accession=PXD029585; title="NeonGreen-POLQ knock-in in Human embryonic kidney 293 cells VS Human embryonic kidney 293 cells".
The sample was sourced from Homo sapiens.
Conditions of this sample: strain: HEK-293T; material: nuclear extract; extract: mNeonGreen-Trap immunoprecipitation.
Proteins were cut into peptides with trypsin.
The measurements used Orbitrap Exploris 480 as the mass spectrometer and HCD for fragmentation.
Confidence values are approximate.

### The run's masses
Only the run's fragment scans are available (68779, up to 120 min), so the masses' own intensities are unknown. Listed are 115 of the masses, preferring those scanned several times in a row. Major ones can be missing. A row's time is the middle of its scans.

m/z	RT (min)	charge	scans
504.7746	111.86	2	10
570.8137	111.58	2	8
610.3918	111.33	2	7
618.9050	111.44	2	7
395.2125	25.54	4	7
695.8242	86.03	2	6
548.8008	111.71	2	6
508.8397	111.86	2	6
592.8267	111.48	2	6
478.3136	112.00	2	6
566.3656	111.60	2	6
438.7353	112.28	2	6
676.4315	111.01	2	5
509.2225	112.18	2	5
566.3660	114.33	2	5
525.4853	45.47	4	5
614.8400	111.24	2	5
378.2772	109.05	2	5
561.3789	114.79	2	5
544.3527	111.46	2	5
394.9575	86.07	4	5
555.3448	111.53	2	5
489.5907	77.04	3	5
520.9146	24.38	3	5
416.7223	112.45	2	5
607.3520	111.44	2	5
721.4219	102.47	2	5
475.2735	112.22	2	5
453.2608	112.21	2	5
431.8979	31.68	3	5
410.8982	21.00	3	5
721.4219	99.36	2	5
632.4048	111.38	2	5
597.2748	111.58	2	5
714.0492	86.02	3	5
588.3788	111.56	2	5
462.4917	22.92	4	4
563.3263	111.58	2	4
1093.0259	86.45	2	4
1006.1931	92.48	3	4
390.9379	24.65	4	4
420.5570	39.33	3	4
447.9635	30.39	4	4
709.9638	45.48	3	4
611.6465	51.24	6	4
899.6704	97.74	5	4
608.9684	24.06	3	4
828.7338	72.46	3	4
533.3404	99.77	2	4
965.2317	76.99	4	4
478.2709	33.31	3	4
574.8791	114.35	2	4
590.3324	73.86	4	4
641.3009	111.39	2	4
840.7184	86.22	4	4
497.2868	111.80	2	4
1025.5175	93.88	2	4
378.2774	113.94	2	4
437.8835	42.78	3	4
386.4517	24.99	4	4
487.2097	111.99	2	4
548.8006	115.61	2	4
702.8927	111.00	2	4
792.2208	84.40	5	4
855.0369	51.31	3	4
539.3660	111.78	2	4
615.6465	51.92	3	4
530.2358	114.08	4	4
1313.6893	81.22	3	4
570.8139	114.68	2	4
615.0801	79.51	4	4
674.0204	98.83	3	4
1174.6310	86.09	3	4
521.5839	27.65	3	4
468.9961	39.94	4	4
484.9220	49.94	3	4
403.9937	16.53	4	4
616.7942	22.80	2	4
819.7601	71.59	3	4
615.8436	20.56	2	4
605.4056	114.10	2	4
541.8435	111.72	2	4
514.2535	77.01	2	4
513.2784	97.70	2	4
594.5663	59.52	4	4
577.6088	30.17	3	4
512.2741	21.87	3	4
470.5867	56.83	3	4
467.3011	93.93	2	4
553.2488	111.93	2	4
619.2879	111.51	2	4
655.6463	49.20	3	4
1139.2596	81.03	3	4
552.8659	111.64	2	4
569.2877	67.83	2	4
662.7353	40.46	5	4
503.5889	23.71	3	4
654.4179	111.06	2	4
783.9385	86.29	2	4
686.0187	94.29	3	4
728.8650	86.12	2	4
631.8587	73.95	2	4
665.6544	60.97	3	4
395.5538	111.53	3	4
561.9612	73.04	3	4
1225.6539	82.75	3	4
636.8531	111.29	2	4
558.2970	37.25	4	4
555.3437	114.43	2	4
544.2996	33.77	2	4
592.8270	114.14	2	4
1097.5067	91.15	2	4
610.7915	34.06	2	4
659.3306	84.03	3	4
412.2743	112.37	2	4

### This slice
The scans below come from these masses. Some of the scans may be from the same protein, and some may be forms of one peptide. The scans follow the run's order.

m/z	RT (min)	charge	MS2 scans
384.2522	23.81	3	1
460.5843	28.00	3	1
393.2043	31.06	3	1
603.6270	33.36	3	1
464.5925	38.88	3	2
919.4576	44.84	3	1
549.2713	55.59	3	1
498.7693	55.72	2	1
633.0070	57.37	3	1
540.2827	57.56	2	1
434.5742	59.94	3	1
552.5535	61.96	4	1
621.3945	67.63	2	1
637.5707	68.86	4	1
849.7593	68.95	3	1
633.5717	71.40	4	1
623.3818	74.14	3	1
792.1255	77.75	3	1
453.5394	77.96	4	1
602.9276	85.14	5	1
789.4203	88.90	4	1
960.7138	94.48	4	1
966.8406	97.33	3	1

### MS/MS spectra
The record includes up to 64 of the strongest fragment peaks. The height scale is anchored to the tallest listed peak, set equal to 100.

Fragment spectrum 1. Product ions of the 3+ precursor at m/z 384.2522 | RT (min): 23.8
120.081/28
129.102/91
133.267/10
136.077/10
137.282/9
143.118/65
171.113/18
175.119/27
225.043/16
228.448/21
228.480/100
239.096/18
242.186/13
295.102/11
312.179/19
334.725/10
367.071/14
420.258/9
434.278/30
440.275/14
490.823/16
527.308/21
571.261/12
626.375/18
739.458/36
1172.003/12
Interpreted peaks: y1 175.119, y2 312.179, y3 440.275, y4 527.308, y5 626.375, y6 739.458, y7²⁺ 434.278, y8²⁺ 490.823, b2 171.113, a2 143.118, internal-IK 242.186
Match: GLIKLVSKHR
Chance of being right: 0.99
Runners-up: none
Source protein: Small ribosomal subunit protein eS25 (RPS25, P62851)

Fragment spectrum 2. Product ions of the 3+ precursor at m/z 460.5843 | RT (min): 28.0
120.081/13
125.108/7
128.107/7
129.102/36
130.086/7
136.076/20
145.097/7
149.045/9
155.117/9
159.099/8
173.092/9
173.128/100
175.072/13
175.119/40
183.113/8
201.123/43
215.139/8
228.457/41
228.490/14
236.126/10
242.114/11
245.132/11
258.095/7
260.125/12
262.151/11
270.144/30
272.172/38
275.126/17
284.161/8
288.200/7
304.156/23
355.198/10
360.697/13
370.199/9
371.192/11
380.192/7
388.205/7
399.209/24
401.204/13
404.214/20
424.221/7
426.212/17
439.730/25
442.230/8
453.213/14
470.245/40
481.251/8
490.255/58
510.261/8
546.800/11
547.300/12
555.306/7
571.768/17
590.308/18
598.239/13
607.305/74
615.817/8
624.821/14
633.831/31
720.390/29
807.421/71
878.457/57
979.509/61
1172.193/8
Interpreted peaks: y1 175.119, y2 262.151, y3 399.209, y4 470.245, y5 607.305, y5²⁺ 304.156, y6 720.390, y6²⁺ 360.697, y7 807.421, y7²⁺ 404.214, y8 878.457, y8²⁺ 439.730, y9 979.509, y9²⁺ 490.255, y10²⁺ 546.800, y12²⁺ 633.831, b2 201.123, y9-H2O²⁺ 481.251, y12-H2O²⁺ 624.821, b2-H2O 183.113, b3-H2O 270.144, a2 173.128, internal-TA-CO 145.097, internal-TA 173.092, internal-SS 175.072, internal-LT 215.139, internal-TAS-H2O 242.114, internal-TAS 260.125, y10²⁺ iso1 547.300
Match: ISSLTASLHAHSR
Chance of being right: 0.99
Runners-up: none
Source protein: Nucleolar protein 12 (NOL12, Q9UGY1)

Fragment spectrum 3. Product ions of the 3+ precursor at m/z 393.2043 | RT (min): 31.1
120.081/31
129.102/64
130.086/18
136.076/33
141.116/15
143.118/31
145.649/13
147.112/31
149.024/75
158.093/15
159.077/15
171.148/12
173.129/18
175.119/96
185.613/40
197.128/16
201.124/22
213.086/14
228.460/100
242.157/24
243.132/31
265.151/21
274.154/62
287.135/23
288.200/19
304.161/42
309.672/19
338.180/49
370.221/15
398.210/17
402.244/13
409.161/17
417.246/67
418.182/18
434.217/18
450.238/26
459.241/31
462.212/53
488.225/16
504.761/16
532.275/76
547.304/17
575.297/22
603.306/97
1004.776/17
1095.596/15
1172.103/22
Interpreted peaks: y1 175.119, y2 304.161, y3 417.246, y4 532.275, y5 603.306, b4 462.212, b5 575.297, y1-NH3 158.093, y2-NH3 287.135, a4 434.217, a5 547.304
Match: GRM(ox)TLADIER
Chance of being right: 0.99
Runners-up: none
Source protein: Electrogenic aspartate/glutamate antiporter SLC25A13, mitochondrial (SLC25A13, Q9UJS0)

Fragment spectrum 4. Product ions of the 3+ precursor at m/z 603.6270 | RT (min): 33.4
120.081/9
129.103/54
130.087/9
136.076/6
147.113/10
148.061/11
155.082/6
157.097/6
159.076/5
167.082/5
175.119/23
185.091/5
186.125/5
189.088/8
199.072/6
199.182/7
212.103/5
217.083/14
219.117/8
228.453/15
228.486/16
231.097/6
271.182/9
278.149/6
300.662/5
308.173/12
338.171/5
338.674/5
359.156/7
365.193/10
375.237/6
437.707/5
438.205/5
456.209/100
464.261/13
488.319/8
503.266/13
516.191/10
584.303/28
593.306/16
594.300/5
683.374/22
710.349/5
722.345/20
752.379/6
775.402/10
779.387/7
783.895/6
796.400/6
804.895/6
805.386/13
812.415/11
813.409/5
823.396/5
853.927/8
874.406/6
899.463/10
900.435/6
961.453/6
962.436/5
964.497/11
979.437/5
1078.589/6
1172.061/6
Interpreted peaks: y1 148.061, y3 359.156, y4 456.209, y5 584.303, y6 683.374, y7 812.415, b3 308.173, b4 365.193, b5 464.261, b6 593.306, b7 722.345, b8 823.396, y4-H2O 438.205, b8-H2O 805.386, b10-H2O 979.437, internal-GV-CO 129.103, internal-GV 157.097, internal-TS 189.088, internal-SE-H2O 199.072, internal-PN 212.103, internal-SE 217.083, internal-ET 231.097
Match: AVHGVEETSSEVKPPNE
Chance of being right: 0.99
Runners-up: none
Source protein: UPF0461 protein C5orf24 (C5orf24, Q7Z6I8)

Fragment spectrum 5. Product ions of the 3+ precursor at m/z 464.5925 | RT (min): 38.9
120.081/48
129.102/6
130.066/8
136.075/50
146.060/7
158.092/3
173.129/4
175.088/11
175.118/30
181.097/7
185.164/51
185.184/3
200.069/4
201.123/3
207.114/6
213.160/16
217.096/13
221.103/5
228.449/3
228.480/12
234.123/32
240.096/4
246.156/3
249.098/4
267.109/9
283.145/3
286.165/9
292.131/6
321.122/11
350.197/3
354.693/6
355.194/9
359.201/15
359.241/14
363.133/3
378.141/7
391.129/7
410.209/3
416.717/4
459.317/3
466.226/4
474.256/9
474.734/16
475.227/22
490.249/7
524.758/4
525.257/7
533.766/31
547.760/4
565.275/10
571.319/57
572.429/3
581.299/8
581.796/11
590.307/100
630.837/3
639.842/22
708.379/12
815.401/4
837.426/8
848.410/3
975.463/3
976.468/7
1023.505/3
Interpreted peaks: y1 175.118, y3 459.317, y5²⁺ 359.201, y6²⁺ 416.717, y7²⁺ 490.249, y8²⁺ 533.766, y9²⁺ 590.307, y10²⁺ 639.842, b2 213.160, y1-NH3 158.092, y5-H2O²⁺ 350.197, y6-NH3 815.401, y8-H2O²⁺ 524.758, y8-NH3²⁺ 525.257, y9-H2O²⁺ 581.299, y9-NH3²⁺ 581.796, y10-H2O²⁺ 630.837, a2 185.164, internal-LS-CO 173.129, internal-LS 201.123, imm(F) 120.081
Match: LVLSFDEEKRR
Chance of being right: 0.99
Runners-up: none
Source protein: Nucleolar protein 12 (NOL12, Q9UGY1)

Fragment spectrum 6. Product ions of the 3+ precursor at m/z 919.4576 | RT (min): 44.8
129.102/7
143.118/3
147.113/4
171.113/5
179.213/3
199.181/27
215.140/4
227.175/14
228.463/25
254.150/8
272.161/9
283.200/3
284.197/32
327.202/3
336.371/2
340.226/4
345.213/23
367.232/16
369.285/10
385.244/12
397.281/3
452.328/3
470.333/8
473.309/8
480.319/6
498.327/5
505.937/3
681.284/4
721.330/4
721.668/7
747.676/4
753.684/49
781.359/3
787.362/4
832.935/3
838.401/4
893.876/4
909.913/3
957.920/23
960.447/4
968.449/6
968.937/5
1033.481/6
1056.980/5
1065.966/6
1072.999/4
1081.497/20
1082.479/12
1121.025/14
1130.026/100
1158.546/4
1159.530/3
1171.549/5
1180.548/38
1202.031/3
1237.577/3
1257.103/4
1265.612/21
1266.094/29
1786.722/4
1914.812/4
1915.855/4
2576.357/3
Interpreted peaks: y1 147.113, y3 345.213, y4 473.309, y19²⁺ 968.449, y21²⁺ 1081.497, y22²⁺ 1130.026, y23²⁺ 1180.548, b2 227.175, b3 284.197, b4 397.281, b5 498.327, y1-H2O 129.102, y3-H2O 327.202, y22-H2O²⁺ 1121.025, y23-H2O²⁺ 1171.549, b5-H2O 480.319, a2 199.181, a4 369.285, a5 470.333, internal-LG-CO 143.118, internal-LG 171.113, internal-LT 215.140, internal-GLT-H2O 254.150, internal-GLT 272.161, internal-LGLT 385.244
Match: LLGLTPPEGGAGDRSEEEASSTEKPTK
Chance of being right: 0.90
Runners-up: none
Source protein: Nucleolar protein 12 (NOL12, Q9UGY1)

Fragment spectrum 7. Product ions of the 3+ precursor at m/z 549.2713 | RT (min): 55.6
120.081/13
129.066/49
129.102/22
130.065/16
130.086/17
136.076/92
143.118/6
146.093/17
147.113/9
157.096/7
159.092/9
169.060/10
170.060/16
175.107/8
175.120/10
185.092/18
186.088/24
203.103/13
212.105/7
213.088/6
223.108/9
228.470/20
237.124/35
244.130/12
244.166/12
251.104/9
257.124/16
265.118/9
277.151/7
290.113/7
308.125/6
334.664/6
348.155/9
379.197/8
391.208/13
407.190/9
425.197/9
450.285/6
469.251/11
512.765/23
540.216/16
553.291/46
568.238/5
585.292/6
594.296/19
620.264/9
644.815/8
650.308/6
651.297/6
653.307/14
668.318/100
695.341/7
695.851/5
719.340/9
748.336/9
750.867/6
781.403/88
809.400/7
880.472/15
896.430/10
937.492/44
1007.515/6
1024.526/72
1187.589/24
Interpreted peaks: y1 147.113, y3 450.285, y4 553.291, y4²⁺ 277.151, y5 668.318, y5²⁺ 334.664, y6 781.403, y6²⁺ 391.208, y7 880.472, y8 937.492, y8²⁺ 469.251, y9 1024.526, y9²⁺ 512.765, y10 1187.589, y10²⁺ 594.296, y11²⁺ 644.815, y12²⁺ 695.341, b2 129.066, b3 257.124, y1-H2O 129.102, y1-NH3 130.086, y5-H2O 650.308, y5-NH3 651.297, y10-H2O²⁺ 585.292, y13-NH3²⁺ 750.867, internal-GV 157.096, internal-TT-CO 175.107, internal-TT-H2O 185.092, internal-GQ 186.088, internal-TT 203.103, internal-YS-CO 223.108, internal-TY-CO 237.124, internal-SGV 244.130, internal-YS 251.104, internal-TY 265.118, internal-YSG-H2O 290.113, internal-YSG 308.125, internal-YSGV 407.190, imm(F) 120.081, imm(Y) 136.076
Match: AGQTTYSGVIDCFRK
Chance of being right: 0.99
Runners-up: none
Source protein: Electrogenic aspartate/glutamate antiporter SLC25A13, mitochondrial (SLC25A13, Q9UJS0) (or a close relative)

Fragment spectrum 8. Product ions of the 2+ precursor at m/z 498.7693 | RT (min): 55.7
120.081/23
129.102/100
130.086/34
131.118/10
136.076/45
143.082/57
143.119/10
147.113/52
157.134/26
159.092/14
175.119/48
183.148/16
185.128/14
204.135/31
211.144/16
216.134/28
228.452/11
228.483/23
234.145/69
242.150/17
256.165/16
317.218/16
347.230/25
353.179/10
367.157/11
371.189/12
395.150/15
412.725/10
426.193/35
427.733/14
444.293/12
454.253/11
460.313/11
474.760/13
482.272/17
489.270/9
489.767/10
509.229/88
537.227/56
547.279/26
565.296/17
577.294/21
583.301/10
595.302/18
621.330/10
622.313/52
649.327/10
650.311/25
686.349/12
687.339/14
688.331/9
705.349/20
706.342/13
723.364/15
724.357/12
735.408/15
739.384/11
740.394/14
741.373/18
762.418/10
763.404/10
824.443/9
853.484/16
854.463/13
Interpreted peaks: y1 147.113, y2 234.145, y3 347.230, y4 460.313, y6 741.373, y6²⁺ 371.189, y7 854.463, y7²⁺ 427.733, b2 143.082, b3 256.165, b5 537.227, b6 650.311, y1-H2O 129.102, y1-NH3 130.086, y2-H2O 216.134, y5-H2O 595.302, y6-H2O 723.364, a5 509.229, a6 622.313, p-H2O²⁺ 489.767, internal-LQE(al) 395.150
Match: AALQELLSK, carrying an aluminium ion in place of three protons (+23.958 Da) at an undetermined site
Chance of being right: 0.90
Runners-up: none
Source protein: Small ribosomal subunit protein eS25 (RPS25, P62851)

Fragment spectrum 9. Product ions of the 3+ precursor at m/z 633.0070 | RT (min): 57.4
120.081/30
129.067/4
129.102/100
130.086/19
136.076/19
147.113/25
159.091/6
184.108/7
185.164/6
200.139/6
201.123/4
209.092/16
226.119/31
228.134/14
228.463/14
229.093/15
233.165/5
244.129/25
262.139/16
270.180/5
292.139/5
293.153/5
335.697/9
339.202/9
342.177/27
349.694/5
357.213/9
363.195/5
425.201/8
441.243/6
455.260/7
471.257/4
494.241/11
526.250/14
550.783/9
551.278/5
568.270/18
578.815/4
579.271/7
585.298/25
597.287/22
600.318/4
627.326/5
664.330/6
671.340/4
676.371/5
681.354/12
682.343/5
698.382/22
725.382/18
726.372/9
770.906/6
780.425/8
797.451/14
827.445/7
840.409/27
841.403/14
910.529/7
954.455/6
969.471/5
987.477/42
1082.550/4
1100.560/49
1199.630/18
Interpreted peaks: y1 147.113, y2 262.139, y3 425.201, y4 526.250, y5 597.287, y6 725.382, y6²⁺ 363.195, y7 840.409, y8 987.477, y8²⁺ 494.241, y9 1100.560, y9²⁺ 550.783, y10 1199.630, y10²⁺ 600.318, y13²⁺ 770.906, y14²⁺ 827.445, b2 244.129, b3 357.213, b4 471.257, b5 585.298, b5²⁺ 293.153, b6 698.382, b6²⁺ 349.694, b7 797.451, b8 910.529, y1-H2O 129.102, y1-NH3 130.086, y5-H2O 579.271, y8-H2O 969.471, y9-H2O 1082.550, b2-H2O 226.119, b3-H2O 339.202, b5-NH3 568.270, b6-NH3 681.354, b7-NH3 780.425, p-NH3³⁺ 627.326, internal-KA 200.139, internal-LN 228.134, internal-NN 229.093, internal-LNN 342.177, internal-NNLV 441.243, internal-LNNL 455.260, imm(F) 120.081, imm(Y) 136.076
Match: DKLNNLVLFDKATYDK
Chance of being right: 0.99
Runners-up: none
Source protein: Small ribosomal subunit protein eS25 (RPS25, P62851)

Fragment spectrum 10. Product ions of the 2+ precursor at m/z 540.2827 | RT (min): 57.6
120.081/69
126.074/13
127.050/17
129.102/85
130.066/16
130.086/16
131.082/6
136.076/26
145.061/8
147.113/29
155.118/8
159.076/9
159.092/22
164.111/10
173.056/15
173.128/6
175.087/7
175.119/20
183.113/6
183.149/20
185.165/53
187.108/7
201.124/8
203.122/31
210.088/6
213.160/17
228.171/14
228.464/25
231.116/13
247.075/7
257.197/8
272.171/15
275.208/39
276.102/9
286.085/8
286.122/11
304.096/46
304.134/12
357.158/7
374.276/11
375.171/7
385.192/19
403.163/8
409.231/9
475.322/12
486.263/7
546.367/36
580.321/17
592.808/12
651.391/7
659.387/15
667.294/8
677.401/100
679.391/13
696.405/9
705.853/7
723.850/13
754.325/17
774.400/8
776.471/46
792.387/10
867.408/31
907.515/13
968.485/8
Interpreted peaks: y1 147.113, y5 667.294, y6 754.325, y7 867.408, b2 213.160, y1-H2O 129.102, y1-NH3 130.086, a2 185.165, imm(F) 120.081
Match: LVLSFDEEK
Chance of being right: 0.98
Runners-up: none
Source protein: Nucleolar protein 12 (NOL12, Q9UGY1)

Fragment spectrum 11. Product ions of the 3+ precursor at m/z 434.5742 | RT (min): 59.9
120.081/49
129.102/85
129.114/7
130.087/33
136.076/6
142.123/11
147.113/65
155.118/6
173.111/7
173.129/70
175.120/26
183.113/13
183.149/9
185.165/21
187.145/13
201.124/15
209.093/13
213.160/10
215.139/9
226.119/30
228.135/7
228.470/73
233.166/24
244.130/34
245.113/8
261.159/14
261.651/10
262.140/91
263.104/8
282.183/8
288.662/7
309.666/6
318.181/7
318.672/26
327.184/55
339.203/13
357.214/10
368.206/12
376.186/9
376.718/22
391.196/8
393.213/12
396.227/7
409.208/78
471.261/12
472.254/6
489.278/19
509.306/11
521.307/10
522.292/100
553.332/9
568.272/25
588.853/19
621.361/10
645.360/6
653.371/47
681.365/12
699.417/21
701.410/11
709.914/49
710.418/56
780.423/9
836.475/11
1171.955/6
Compared with scan 9, the neutral mass is about 595.30 Da lighter. Shared peaks include that scan's b2, b3, b4, y1 and y2.
Interpreted peaks: y1 147.113, y2 262.140, y3 409.208, y4 522.292, y4²⁺ 261.651, y5 621.361, b2 244.130, b3 357.214, b4 471.261, b5 568.272, b7 780.423, y1-H2O 129.102, y1-NH3 130.087, y2-NH3 245.113, y3-H2O 391.196, b2-H2O 226.119, b3-H2O 339.203, internal-LFD 376.186, imm(F) 120.081
Match: DKLNN(-nh3)LVLFDK
Chance of being right: 0.70
Runners-up: DKLN(-nh3)NLVLFDK (confidence 0.05)
Localization is not certain.
Source protein: Small ribosomal subunit protein eS25 (RPS25, P62851), if the peptide is right

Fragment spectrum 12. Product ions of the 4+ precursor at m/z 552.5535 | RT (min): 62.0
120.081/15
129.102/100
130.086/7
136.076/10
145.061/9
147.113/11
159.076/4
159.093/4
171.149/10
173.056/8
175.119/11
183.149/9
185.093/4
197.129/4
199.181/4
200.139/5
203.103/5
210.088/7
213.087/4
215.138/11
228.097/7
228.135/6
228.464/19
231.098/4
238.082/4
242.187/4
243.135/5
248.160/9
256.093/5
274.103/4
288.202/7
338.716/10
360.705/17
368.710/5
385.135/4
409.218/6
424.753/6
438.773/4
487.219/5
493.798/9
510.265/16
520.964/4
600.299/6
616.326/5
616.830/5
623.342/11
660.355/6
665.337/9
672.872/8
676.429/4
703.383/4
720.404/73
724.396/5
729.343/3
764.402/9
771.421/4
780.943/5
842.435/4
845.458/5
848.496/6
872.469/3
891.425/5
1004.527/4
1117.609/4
Interpreted peaks: y1 147.113, y2 248.160, y7 891.425, y8 1004.527, y9 1117.609, y10²⁺ 616.326, y11²⁺ 672.872, y15²⁺ 872.469, y18³⁺ 703.383, b6 665.337, b7 764.402, y1-H2O 129.102, y1-NH3 130.086, b8-H2O 845.458, a2 171.149, imm(W) 159.093, y10²⁺ iso1 616.830
Match: VVQHSNVVINLIGRDWETK
Chance of being right: 0.99
Runners-up: none
Source protein: NADH dehydrogenase [ubiquinone] 1 alpha subcomplex subunit 9, mitochondrial (NDUFA9, Q16795)
Probable second peptide in the scan: DGTELELKENDIKPLTSFR (4+), giving b2 173.056, y1 175.119, b3 274.103, y3 409.218, y4 510.265, y6 720.404, y7 848.496

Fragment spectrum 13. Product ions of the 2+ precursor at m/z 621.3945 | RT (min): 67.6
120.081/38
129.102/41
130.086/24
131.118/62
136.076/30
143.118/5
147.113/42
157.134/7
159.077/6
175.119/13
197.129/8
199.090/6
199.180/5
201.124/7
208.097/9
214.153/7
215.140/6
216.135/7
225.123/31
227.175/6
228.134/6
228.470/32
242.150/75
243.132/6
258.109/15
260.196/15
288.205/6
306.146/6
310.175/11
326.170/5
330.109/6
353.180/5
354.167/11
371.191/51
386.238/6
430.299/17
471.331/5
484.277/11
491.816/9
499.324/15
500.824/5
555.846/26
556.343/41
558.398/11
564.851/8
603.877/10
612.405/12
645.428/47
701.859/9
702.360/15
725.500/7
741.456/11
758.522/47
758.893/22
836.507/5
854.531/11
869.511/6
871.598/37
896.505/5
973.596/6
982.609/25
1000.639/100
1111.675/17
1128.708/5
Interpreted peaks: y1 147.113, y2 260.196, y4 430.299, y5 558.398, y6 645.428, y7 758.522, y8 871.598, y9 1000.639, y9²⁺ 500.824, y10 1128.708, y10²⁺ 564.851, b2 242.150, b3 371.191, b4 484.277, b8 869.511, y1-H2O 129.102, y1-NH3 130.086, y9-H2O²⁺ 491.816, y10-NH3 1111.675, y10-H2O²⁺ 555.846, y10-NH3²⁺ 556.343, b2-NH3 225.123, b3-H2O 353.180, b3-NH3 354.167, a2 214.153, internal-LL-CO 199.180, internal-LS 201.124, internal-EL-CO 215.140, internal-SK 216.135, internal-LL 227.175, internal-EL 243.132, internal-QE 258.109, internal-LSKG 386.238
Match: LQELLSKGLIK
Chance of being right: 0.99
Runners-up: none
Source protein: Small ribosomal subunit protein eS25 (RPS25, P62851)

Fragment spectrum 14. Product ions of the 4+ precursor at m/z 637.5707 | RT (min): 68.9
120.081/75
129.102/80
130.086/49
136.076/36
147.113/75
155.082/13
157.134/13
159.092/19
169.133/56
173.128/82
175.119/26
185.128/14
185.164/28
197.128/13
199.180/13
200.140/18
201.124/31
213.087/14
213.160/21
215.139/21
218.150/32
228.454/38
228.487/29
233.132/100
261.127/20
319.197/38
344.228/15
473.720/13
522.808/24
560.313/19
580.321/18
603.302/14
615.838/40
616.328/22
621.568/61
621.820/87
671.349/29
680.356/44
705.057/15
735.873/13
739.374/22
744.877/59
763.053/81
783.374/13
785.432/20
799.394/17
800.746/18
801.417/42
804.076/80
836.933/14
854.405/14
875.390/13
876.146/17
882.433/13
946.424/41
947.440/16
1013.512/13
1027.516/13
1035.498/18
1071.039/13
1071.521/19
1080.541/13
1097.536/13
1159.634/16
Interpreted peaks: y1 147.113, y2 218.150, y3 319.197, y6²⁺ 344.228, y9²⁺ 522.808, y10 1159.634, y10²⁺ 580.321, y11²⁺ 615.838, y12²⁺ 680.356, y13²⁺ 744.877, y14²⁺ 801.417, y15²⁺ 836.933, y19³⁺ 739.374, y20³⁺ 763.053, y21³⁺ 800.746, b2 261.127, b7 875.390, b8 946.424, b8²⁺ 473.720, y1-H2O 129.102, y1-NH3 130.086, y2-H2O 200.140, y2-NH3 201.124, y12-H2O²⁺ 671.349, y13-H2O²⁺ 735.873, b2-CH4SO 197.128, b8-CH4SO 882.433, a2 233.132, p-CH4SO⁴⁺ 621.568, internal-LA-CO 157.134, internal-LA 185.128, internal-LV-CO 185.164, internal-LV 213.160, p-CH4SO⁴⁺ iso1 621.820
Match: M(ox)LAEREEALEEADELDRLVTAK
Chance of being right: 0.99
Runners-up: none
Source protein: Nucleolar protein 12 (NOL12, Q9UGY1)

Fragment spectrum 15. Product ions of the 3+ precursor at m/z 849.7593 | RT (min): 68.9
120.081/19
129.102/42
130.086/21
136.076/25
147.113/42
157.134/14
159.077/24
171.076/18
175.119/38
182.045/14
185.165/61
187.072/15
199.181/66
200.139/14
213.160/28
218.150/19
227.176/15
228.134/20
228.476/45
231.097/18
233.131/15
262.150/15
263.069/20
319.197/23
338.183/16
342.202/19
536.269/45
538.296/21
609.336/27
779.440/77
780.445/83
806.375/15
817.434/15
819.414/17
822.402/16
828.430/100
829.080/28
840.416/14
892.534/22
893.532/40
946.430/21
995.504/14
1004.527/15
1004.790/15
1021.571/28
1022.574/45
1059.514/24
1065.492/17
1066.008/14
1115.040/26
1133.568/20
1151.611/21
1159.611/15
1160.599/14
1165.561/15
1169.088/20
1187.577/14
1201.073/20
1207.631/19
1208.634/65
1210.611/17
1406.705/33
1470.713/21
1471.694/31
Same neutral mass as scan 14, at another charge and at about the same time. Shared peaks include that scan's b8, y1, y2 and y3.
Interpreted peaks: y1 147.113, y2 218.150, y3 319.197, b8 946.430, b9 1059.514, b19²⁺ 1115.040, b20²⁺ 1165.561, b21²⁺ 1201.073, y1-H2O 129.102, y1-NH3 130.086, y2-H2O 200.139, y15-NH3²⁺ 828.430, a2 233.131
Match: M(ox)LAEREEALEEADELDRLVTAK
Chance of being right: 0.90
Runners-up: none
Source protein: Nucleolar protein 12 (NOL12, Q9UGY1)

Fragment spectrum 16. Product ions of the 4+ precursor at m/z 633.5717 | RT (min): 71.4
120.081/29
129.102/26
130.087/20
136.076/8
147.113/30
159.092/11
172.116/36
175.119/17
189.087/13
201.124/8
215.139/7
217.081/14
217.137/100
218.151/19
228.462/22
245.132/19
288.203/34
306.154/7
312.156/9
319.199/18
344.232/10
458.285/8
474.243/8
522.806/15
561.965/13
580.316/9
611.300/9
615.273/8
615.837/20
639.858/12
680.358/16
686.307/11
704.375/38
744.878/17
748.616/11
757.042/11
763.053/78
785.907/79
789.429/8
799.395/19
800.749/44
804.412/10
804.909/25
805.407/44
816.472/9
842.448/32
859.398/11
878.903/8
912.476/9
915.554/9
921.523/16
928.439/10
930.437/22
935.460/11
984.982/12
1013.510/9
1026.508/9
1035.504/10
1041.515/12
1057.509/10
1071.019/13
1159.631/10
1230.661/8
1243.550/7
Compared with scan 14, this peptide measures about 16.00 Da lighter. Shared peaks include scan 14's y9²⁺, y10, y10²⁺, y11²⁺, y12²⁺, y13²⁺, y20³⁺ and y21³⁺. Shifted by that mass: that scan's b2 to 245.132, b7 to 859.398, b8 to 930.437.
Interpreted peaks: y1 147.113, y2 218.151, y3 319.199, y6²⁺ 344.232, y8 915.554, y8²⁺ 458.285, y9²⁺ 522.806, y10 1159.631, y10²⁺ 580.316, y11 1230.661, y11²⁺ 615.837, y12²⁺ 680.358, y13²⁺ 744.878, y20³⁺ 763.053, y21³⁺ 800.749, b2 245.132, b7 859.398, b8 930.437, b18²⁺ 1057.509, y1-H2O 129.102, y1-NH3 130.087, y2-NH3 201.124, a2 217.137
Match: MLAEREEALEEADELDRLVTAK
Chance of being right: 0.99
Runners-up: none
Source protein: Nucleolar protein 12 (NOL12, Q9UGY1)

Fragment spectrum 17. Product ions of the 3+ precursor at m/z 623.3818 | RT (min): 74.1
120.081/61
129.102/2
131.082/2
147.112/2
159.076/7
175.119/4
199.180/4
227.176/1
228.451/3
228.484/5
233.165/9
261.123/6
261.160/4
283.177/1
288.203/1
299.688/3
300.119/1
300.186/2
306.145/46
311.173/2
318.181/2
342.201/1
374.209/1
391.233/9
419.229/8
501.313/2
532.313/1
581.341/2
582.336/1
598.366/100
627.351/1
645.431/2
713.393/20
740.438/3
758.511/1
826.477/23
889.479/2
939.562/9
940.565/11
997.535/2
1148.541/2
Relative to scan 13, the neutral mass is about 626.35 Da heavier. Recurring here: that scan's y1, y6 and y7. Shifted by that mass: scan 13's b3 to 997.535 (b10 here).
Interpreted peaks: y1 147.112, y6 645.431, y7 758.511, b7 627.351, b8 740.438, b10 997.535, y1-H2O 129.102, b4-H2O 311.173
Match: GSLARAALQELLSKGLIK
Chance of being right: 0.90
Runners-up: none
Source protein: Small ribosomal subunit protein eS25 (RPS25, P62851)

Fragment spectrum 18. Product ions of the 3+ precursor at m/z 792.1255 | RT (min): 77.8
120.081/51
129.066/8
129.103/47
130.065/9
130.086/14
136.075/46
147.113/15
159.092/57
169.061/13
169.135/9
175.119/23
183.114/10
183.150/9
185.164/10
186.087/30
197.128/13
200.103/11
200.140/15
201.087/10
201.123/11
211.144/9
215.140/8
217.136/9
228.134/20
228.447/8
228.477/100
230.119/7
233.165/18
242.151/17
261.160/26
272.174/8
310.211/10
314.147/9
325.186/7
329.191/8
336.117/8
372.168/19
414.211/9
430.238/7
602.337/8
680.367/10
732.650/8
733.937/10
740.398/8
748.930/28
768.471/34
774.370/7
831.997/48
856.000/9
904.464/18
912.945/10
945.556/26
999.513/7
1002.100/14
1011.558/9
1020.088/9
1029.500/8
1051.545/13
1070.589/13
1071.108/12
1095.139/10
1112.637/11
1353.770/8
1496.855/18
Interpreted peaks: y1 175.119, y3 329.191, y4 430.238, y7 768.471, y10 1112.637, y12 1353.770, y13²⁺ 733.937, y15²⁺ 831.997, y17²⁺ 945.556, y18²⁺ 1002.100, y19²⁺ 1095.139, b2 186.087, b3 372.168, b2-NH3 169.061, internal-LPV 310.211, internal-NLP 325.186, internal-WIN 414.211, imm(W) 159.092
Match: GQWINLPVLQLTKDPLKTPGR
Chance of being right: 0.99
Runners-up: none
Source protein: Aladin (AAAS, Q9NRG9)

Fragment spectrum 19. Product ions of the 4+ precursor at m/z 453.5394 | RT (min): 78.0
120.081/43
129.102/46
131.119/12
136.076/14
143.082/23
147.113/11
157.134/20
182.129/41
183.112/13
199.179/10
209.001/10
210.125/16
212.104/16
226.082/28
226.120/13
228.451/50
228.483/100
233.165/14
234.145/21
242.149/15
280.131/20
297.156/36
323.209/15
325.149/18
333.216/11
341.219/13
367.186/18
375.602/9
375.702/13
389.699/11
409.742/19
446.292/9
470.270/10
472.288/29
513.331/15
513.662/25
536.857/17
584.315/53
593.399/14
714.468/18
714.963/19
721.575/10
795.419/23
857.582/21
Compared with scan 8, this peptide measures about 814.60 Da heavier. Shared peaks include scan 8's b2, y1 and y2.
Interpreted peaks: y1 147.113, y2 234.145, y3 333.216, y4 446.292, y8 857.582, y10²⁺ 536.857, y11²⁺ 593.399, y13²⁺ 714.468, b2 143.082, y1-H2O 129.102, y13²⁺ iso1 714.963
Match: AALQELLSKGLIKLVSK
Chance of being right: 0.99
Runners-up: none
Source protein: Small ribosomal subunit protein eS25 (RPS25, P62851)

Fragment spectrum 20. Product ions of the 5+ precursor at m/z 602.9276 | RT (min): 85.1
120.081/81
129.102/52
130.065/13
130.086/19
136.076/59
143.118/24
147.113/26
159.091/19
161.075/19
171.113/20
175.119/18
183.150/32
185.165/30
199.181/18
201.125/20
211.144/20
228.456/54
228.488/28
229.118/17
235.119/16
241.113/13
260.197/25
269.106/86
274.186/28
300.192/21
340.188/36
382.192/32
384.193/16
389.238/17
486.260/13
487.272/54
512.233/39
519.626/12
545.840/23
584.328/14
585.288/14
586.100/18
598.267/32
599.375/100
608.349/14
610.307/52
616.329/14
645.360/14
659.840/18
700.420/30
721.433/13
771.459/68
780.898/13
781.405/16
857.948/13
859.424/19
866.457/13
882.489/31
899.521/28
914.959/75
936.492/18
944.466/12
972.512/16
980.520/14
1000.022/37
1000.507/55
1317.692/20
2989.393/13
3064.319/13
Interpreted peaks: y1 147.113, y2 260.197, y3 389.238, y5 599.375, y5²⁺ 300.192, y6 700.420, y7 771.459, y8 899.521, b2 269.106, b3 382.192, b5 598.267, b11 1317.692, b16²⁺ 914.959, b16³⁺ 610.307, b18²⁺ 1000.022, y1-H2O 129.102, y1-NH3 130.086, y8-NH3 882.489, a2 241.113, internal-PLE 340.188, internal-PGLED 512.233
Match: MHITDMKLPHLPGLEDLGIQATPLELK
Chance of being right: 0.99
Runners-up: none
Source protein: NADH dehydrogenase [ubiquinone] 1 alpha subcomplex subunit 9, mitochondrial (NDUFA9, Q16795)

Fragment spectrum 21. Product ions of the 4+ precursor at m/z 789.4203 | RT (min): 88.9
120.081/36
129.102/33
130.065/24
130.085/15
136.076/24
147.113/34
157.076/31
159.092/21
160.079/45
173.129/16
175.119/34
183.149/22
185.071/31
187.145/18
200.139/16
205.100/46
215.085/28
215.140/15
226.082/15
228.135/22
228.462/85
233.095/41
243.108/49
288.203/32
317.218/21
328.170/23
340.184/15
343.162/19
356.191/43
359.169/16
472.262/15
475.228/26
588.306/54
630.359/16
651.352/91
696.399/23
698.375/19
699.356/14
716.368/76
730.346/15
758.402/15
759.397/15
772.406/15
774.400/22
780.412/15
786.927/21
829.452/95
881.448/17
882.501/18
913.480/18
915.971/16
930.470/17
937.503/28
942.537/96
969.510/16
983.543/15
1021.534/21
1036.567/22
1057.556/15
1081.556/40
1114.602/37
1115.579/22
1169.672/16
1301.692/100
Interpreted peaks: y1 147.113, y5 630.359, y6 759.397, y8²⁺ 472.262, y11 1301.692, y11²⁺ 651.352, y14²⁺ 786.927, y16²⁺ 915.971, y24³⁺ 913.480, b2 233.095, b8 930.470, b10 1114.602, y1-H2O 129.102, y1-NH3 130.085, b2-H2O 215.085, b3-H2O 328.170, a2 205.100, internal-PLE 340.184, internal-PFN 359.169, imm(F) 120.081
Match: MTLADIERIAPLEEGTLPFNLAEAQRQK
Chance of being right: 0.90
Runners-up: none
Source protein: Electrogenic aspartate/glutamate antiporter SLC25A13, mitochondrial (SLC25A13, Q9UJS0)
Probable second peptide in the scan: NQILNLTTDNANILLQIDNAR (3+), giving y1 175.119, b2 243.108, b3 356.191, y4 475.228, y5 588.306, b6 696.399, y6 716.368, y7 829.452, y8 942.537

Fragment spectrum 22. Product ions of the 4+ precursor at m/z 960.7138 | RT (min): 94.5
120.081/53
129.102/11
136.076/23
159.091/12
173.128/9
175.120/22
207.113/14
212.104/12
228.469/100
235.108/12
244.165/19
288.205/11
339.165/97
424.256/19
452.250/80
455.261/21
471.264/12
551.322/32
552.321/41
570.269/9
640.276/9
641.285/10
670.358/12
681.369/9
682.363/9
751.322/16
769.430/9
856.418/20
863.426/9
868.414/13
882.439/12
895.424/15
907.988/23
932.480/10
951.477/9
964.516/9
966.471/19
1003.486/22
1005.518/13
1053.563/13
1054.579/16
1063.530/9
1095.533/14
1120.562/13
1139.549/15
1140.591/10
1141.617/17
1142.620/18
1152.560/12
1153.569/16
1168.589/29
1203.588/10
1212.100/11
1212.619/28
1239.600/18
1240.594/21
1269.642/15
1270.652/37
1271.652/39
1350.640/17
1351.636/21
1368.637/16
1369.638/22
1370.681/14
Interpreted peaks: y2 244.165, y4 455.261, y6 670.358, y8 856.418, y9 1003.486, y17²⁺ 1005.518, y20²⁺ 1168.589, y21²⁺ 1212.100, b2 235.108, b8 863.426, b10 1139.549, b10²⁺ 570.269, y1-H2O 129.102, y11-H2O 1212.619, y21-NH3²⁺ 1203.588, a2 207.113, imm(F) 120.081, imm(Y) 136.076
Match: YASIEKNGEFFMSPNDFVTRYLNIFGESQPNPK
Chance of being right: 0.90
Runners-up: none
Source protein: Electrogenic aspartate/glutamate antiporter SLC25A13, mitochondrial (SLC25A13, Q9UJS0)

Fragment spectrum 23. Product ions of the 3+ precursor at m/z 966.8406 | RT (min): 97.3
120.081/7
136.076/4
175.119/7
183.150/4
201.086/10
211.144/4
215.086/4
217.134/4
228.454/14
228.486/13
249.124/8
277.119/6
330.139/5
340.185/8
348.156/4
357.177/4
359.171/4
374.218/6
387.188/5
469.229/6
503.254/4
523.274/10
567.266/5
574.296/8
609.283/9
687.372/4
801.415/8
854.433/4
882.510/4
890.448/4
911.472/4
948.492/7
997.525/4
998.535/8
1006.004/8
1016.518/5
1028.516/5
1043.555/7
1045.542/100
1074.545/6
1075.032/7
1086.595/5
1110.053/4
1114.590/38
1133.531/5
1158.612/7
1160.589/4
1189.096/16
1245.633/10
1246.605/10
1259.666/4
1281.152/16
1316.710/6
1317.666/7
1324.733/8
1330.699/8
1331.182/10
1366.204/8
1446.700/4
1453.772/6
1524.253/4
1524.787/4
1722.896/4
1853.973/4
Relative to scan 21, this peptide measures about 256.15 Da lighter. The peaks in common include that scan's b10. Shifted by that mass, divided by the ion's charge: scan 21's y6 to 503.254 (y4 here), y11 to 1045.542 (y9 here), y11²⁺ to 523.274 (y9²⁺ here).
Interpreted peaks: y1 175.119, y3 374.218, y4 503.254, y5 574.296, y6 687.372, y7 801.415, y8 948.492, y9 1045.542, y9²⁺ 523.274, y10 1158.612, y11 1259.666, y12 1316.710, b9 1043.555, b10 1114.590, b12 1324.733, b13 1453.772, b17 1853.973, y9-NH3 1028.516, b2-H2O 215.086, b16-H2O 1722.896, a10 1086.595, internal-PL-CO 183.150, internal-AE 201.086, internal-PL 211.144, internal-PLE 340.185, internal-PFN 359.171, internal-PLEE 469.229, imm(F) 120.081
Match: MTLADIERIAPLEEGTLPFNLAEAQR
Chance of being right: 0.99
Runners-up: none
Source protein: Electrogenic aspartate/glutamate antiporter SLC25A13, mitochondrial (SLC25A13, Q9UJS0)

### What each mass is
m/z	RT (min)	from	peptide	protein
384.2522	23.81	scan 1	GLIKLVSKHR	RPS25
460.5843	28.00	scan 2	ISSLTASLHAHSR	NOL12
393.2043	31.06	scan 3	GRM(ox)TLADIER	SLC25A13
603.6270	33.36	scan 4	AVHGVEETSSEVKPPNE	C5orf24
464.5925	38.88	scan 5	LVLSFDEEKRR	NOL12
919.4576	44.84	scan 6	LLGLTPPEGGAGDRSEEEASSTEKPTK	NOL12
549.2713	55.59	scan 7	AGQTTYSGVIDCFRK	SLC25A13 (or a close relative)
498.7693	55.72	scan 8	AALQELLSK, carrying an aluminium ion in place of three protons (+23.958 Da) at an undetermined site	RPS25
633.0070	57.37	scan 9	DKLNNLVLFDKATYDK	RPS25
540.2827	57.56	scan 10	LVLSFDEEK	NOL12
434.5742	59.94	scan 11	DKLNN(-nh3)LVLFDK (uncertain)	RPS25, if the peptide is right
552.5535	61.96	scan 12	VVQHSNVVINLIGRDWETK	NDUFA9
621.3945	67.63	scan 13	LQELLSKGLIK	RPS25
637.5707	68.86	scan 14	M(ox)LAEREEALEEADELDRLVTAK	NOL12
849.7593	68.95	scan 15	M(ox)LAEREEALEEADELDRLVTAK	NOL12
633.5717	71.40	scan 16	MLAEREEALEEADELDRLVTAK	NOL12
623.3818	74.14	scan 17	GSLARAALQELLSKGLIK	RPS25
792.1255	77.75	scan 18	GQWINLPVLQLTKDPLKTPGR	AAAS
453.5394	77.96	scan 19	AALQELLSKGLIKLVSK	RPS25
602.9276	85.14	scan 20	MHITDMKLPHLPGLEDLGIQATPLELK	NDUFA9
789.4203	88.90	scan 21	MTLADIERIAPLEEGTLPFNLAEAQRQK	SLC25A13
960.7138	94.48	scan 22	YASIEKNGEFFMSPNDFVTRYLNIFGESQPNPK	SLC25A13
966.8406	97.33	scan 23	MTLADIERIAPLEEGTLPFNLAEAQR	SLC25A13

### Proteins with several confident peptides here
- Scans 1, 8, 9, 13, 17 and 19: 6 peptides of Small ribosomal subunit protein eS25 (RPS25, P62851). These scans cover residues 42-57 and 81-104 of its 125 residues. Scan 11 may belong here too.
- Scans 2, 5, 6, 10, 14, 15 and 16: 5 peptides of Nucleolar protein 12 (NOL12, Q9UGY1). These scans cover residues 18-28, 71-92, 120-146 and 161-173 of its 213 residues.
- Scans 3, 7, 21, 22 and 23: 5 peptides of Electrogenic aspartate/glutamate antiporter SLC25A13, mitochondrial (SLC25A13, Q9UJS0). These scans cover residues 24-56, 283-312 and 554-568 of its 675 residues. 1 of the peptides could also come from a close relative.
- Scans 12 and 20: 2 peptides of NADH dehydrogenase [ubiquinone] 1 alpha subcomplex subunit 9, mitochondrial (NDUFA9, Q16795). These scans cover residues 119-137 and 322-348 of its 377 residues.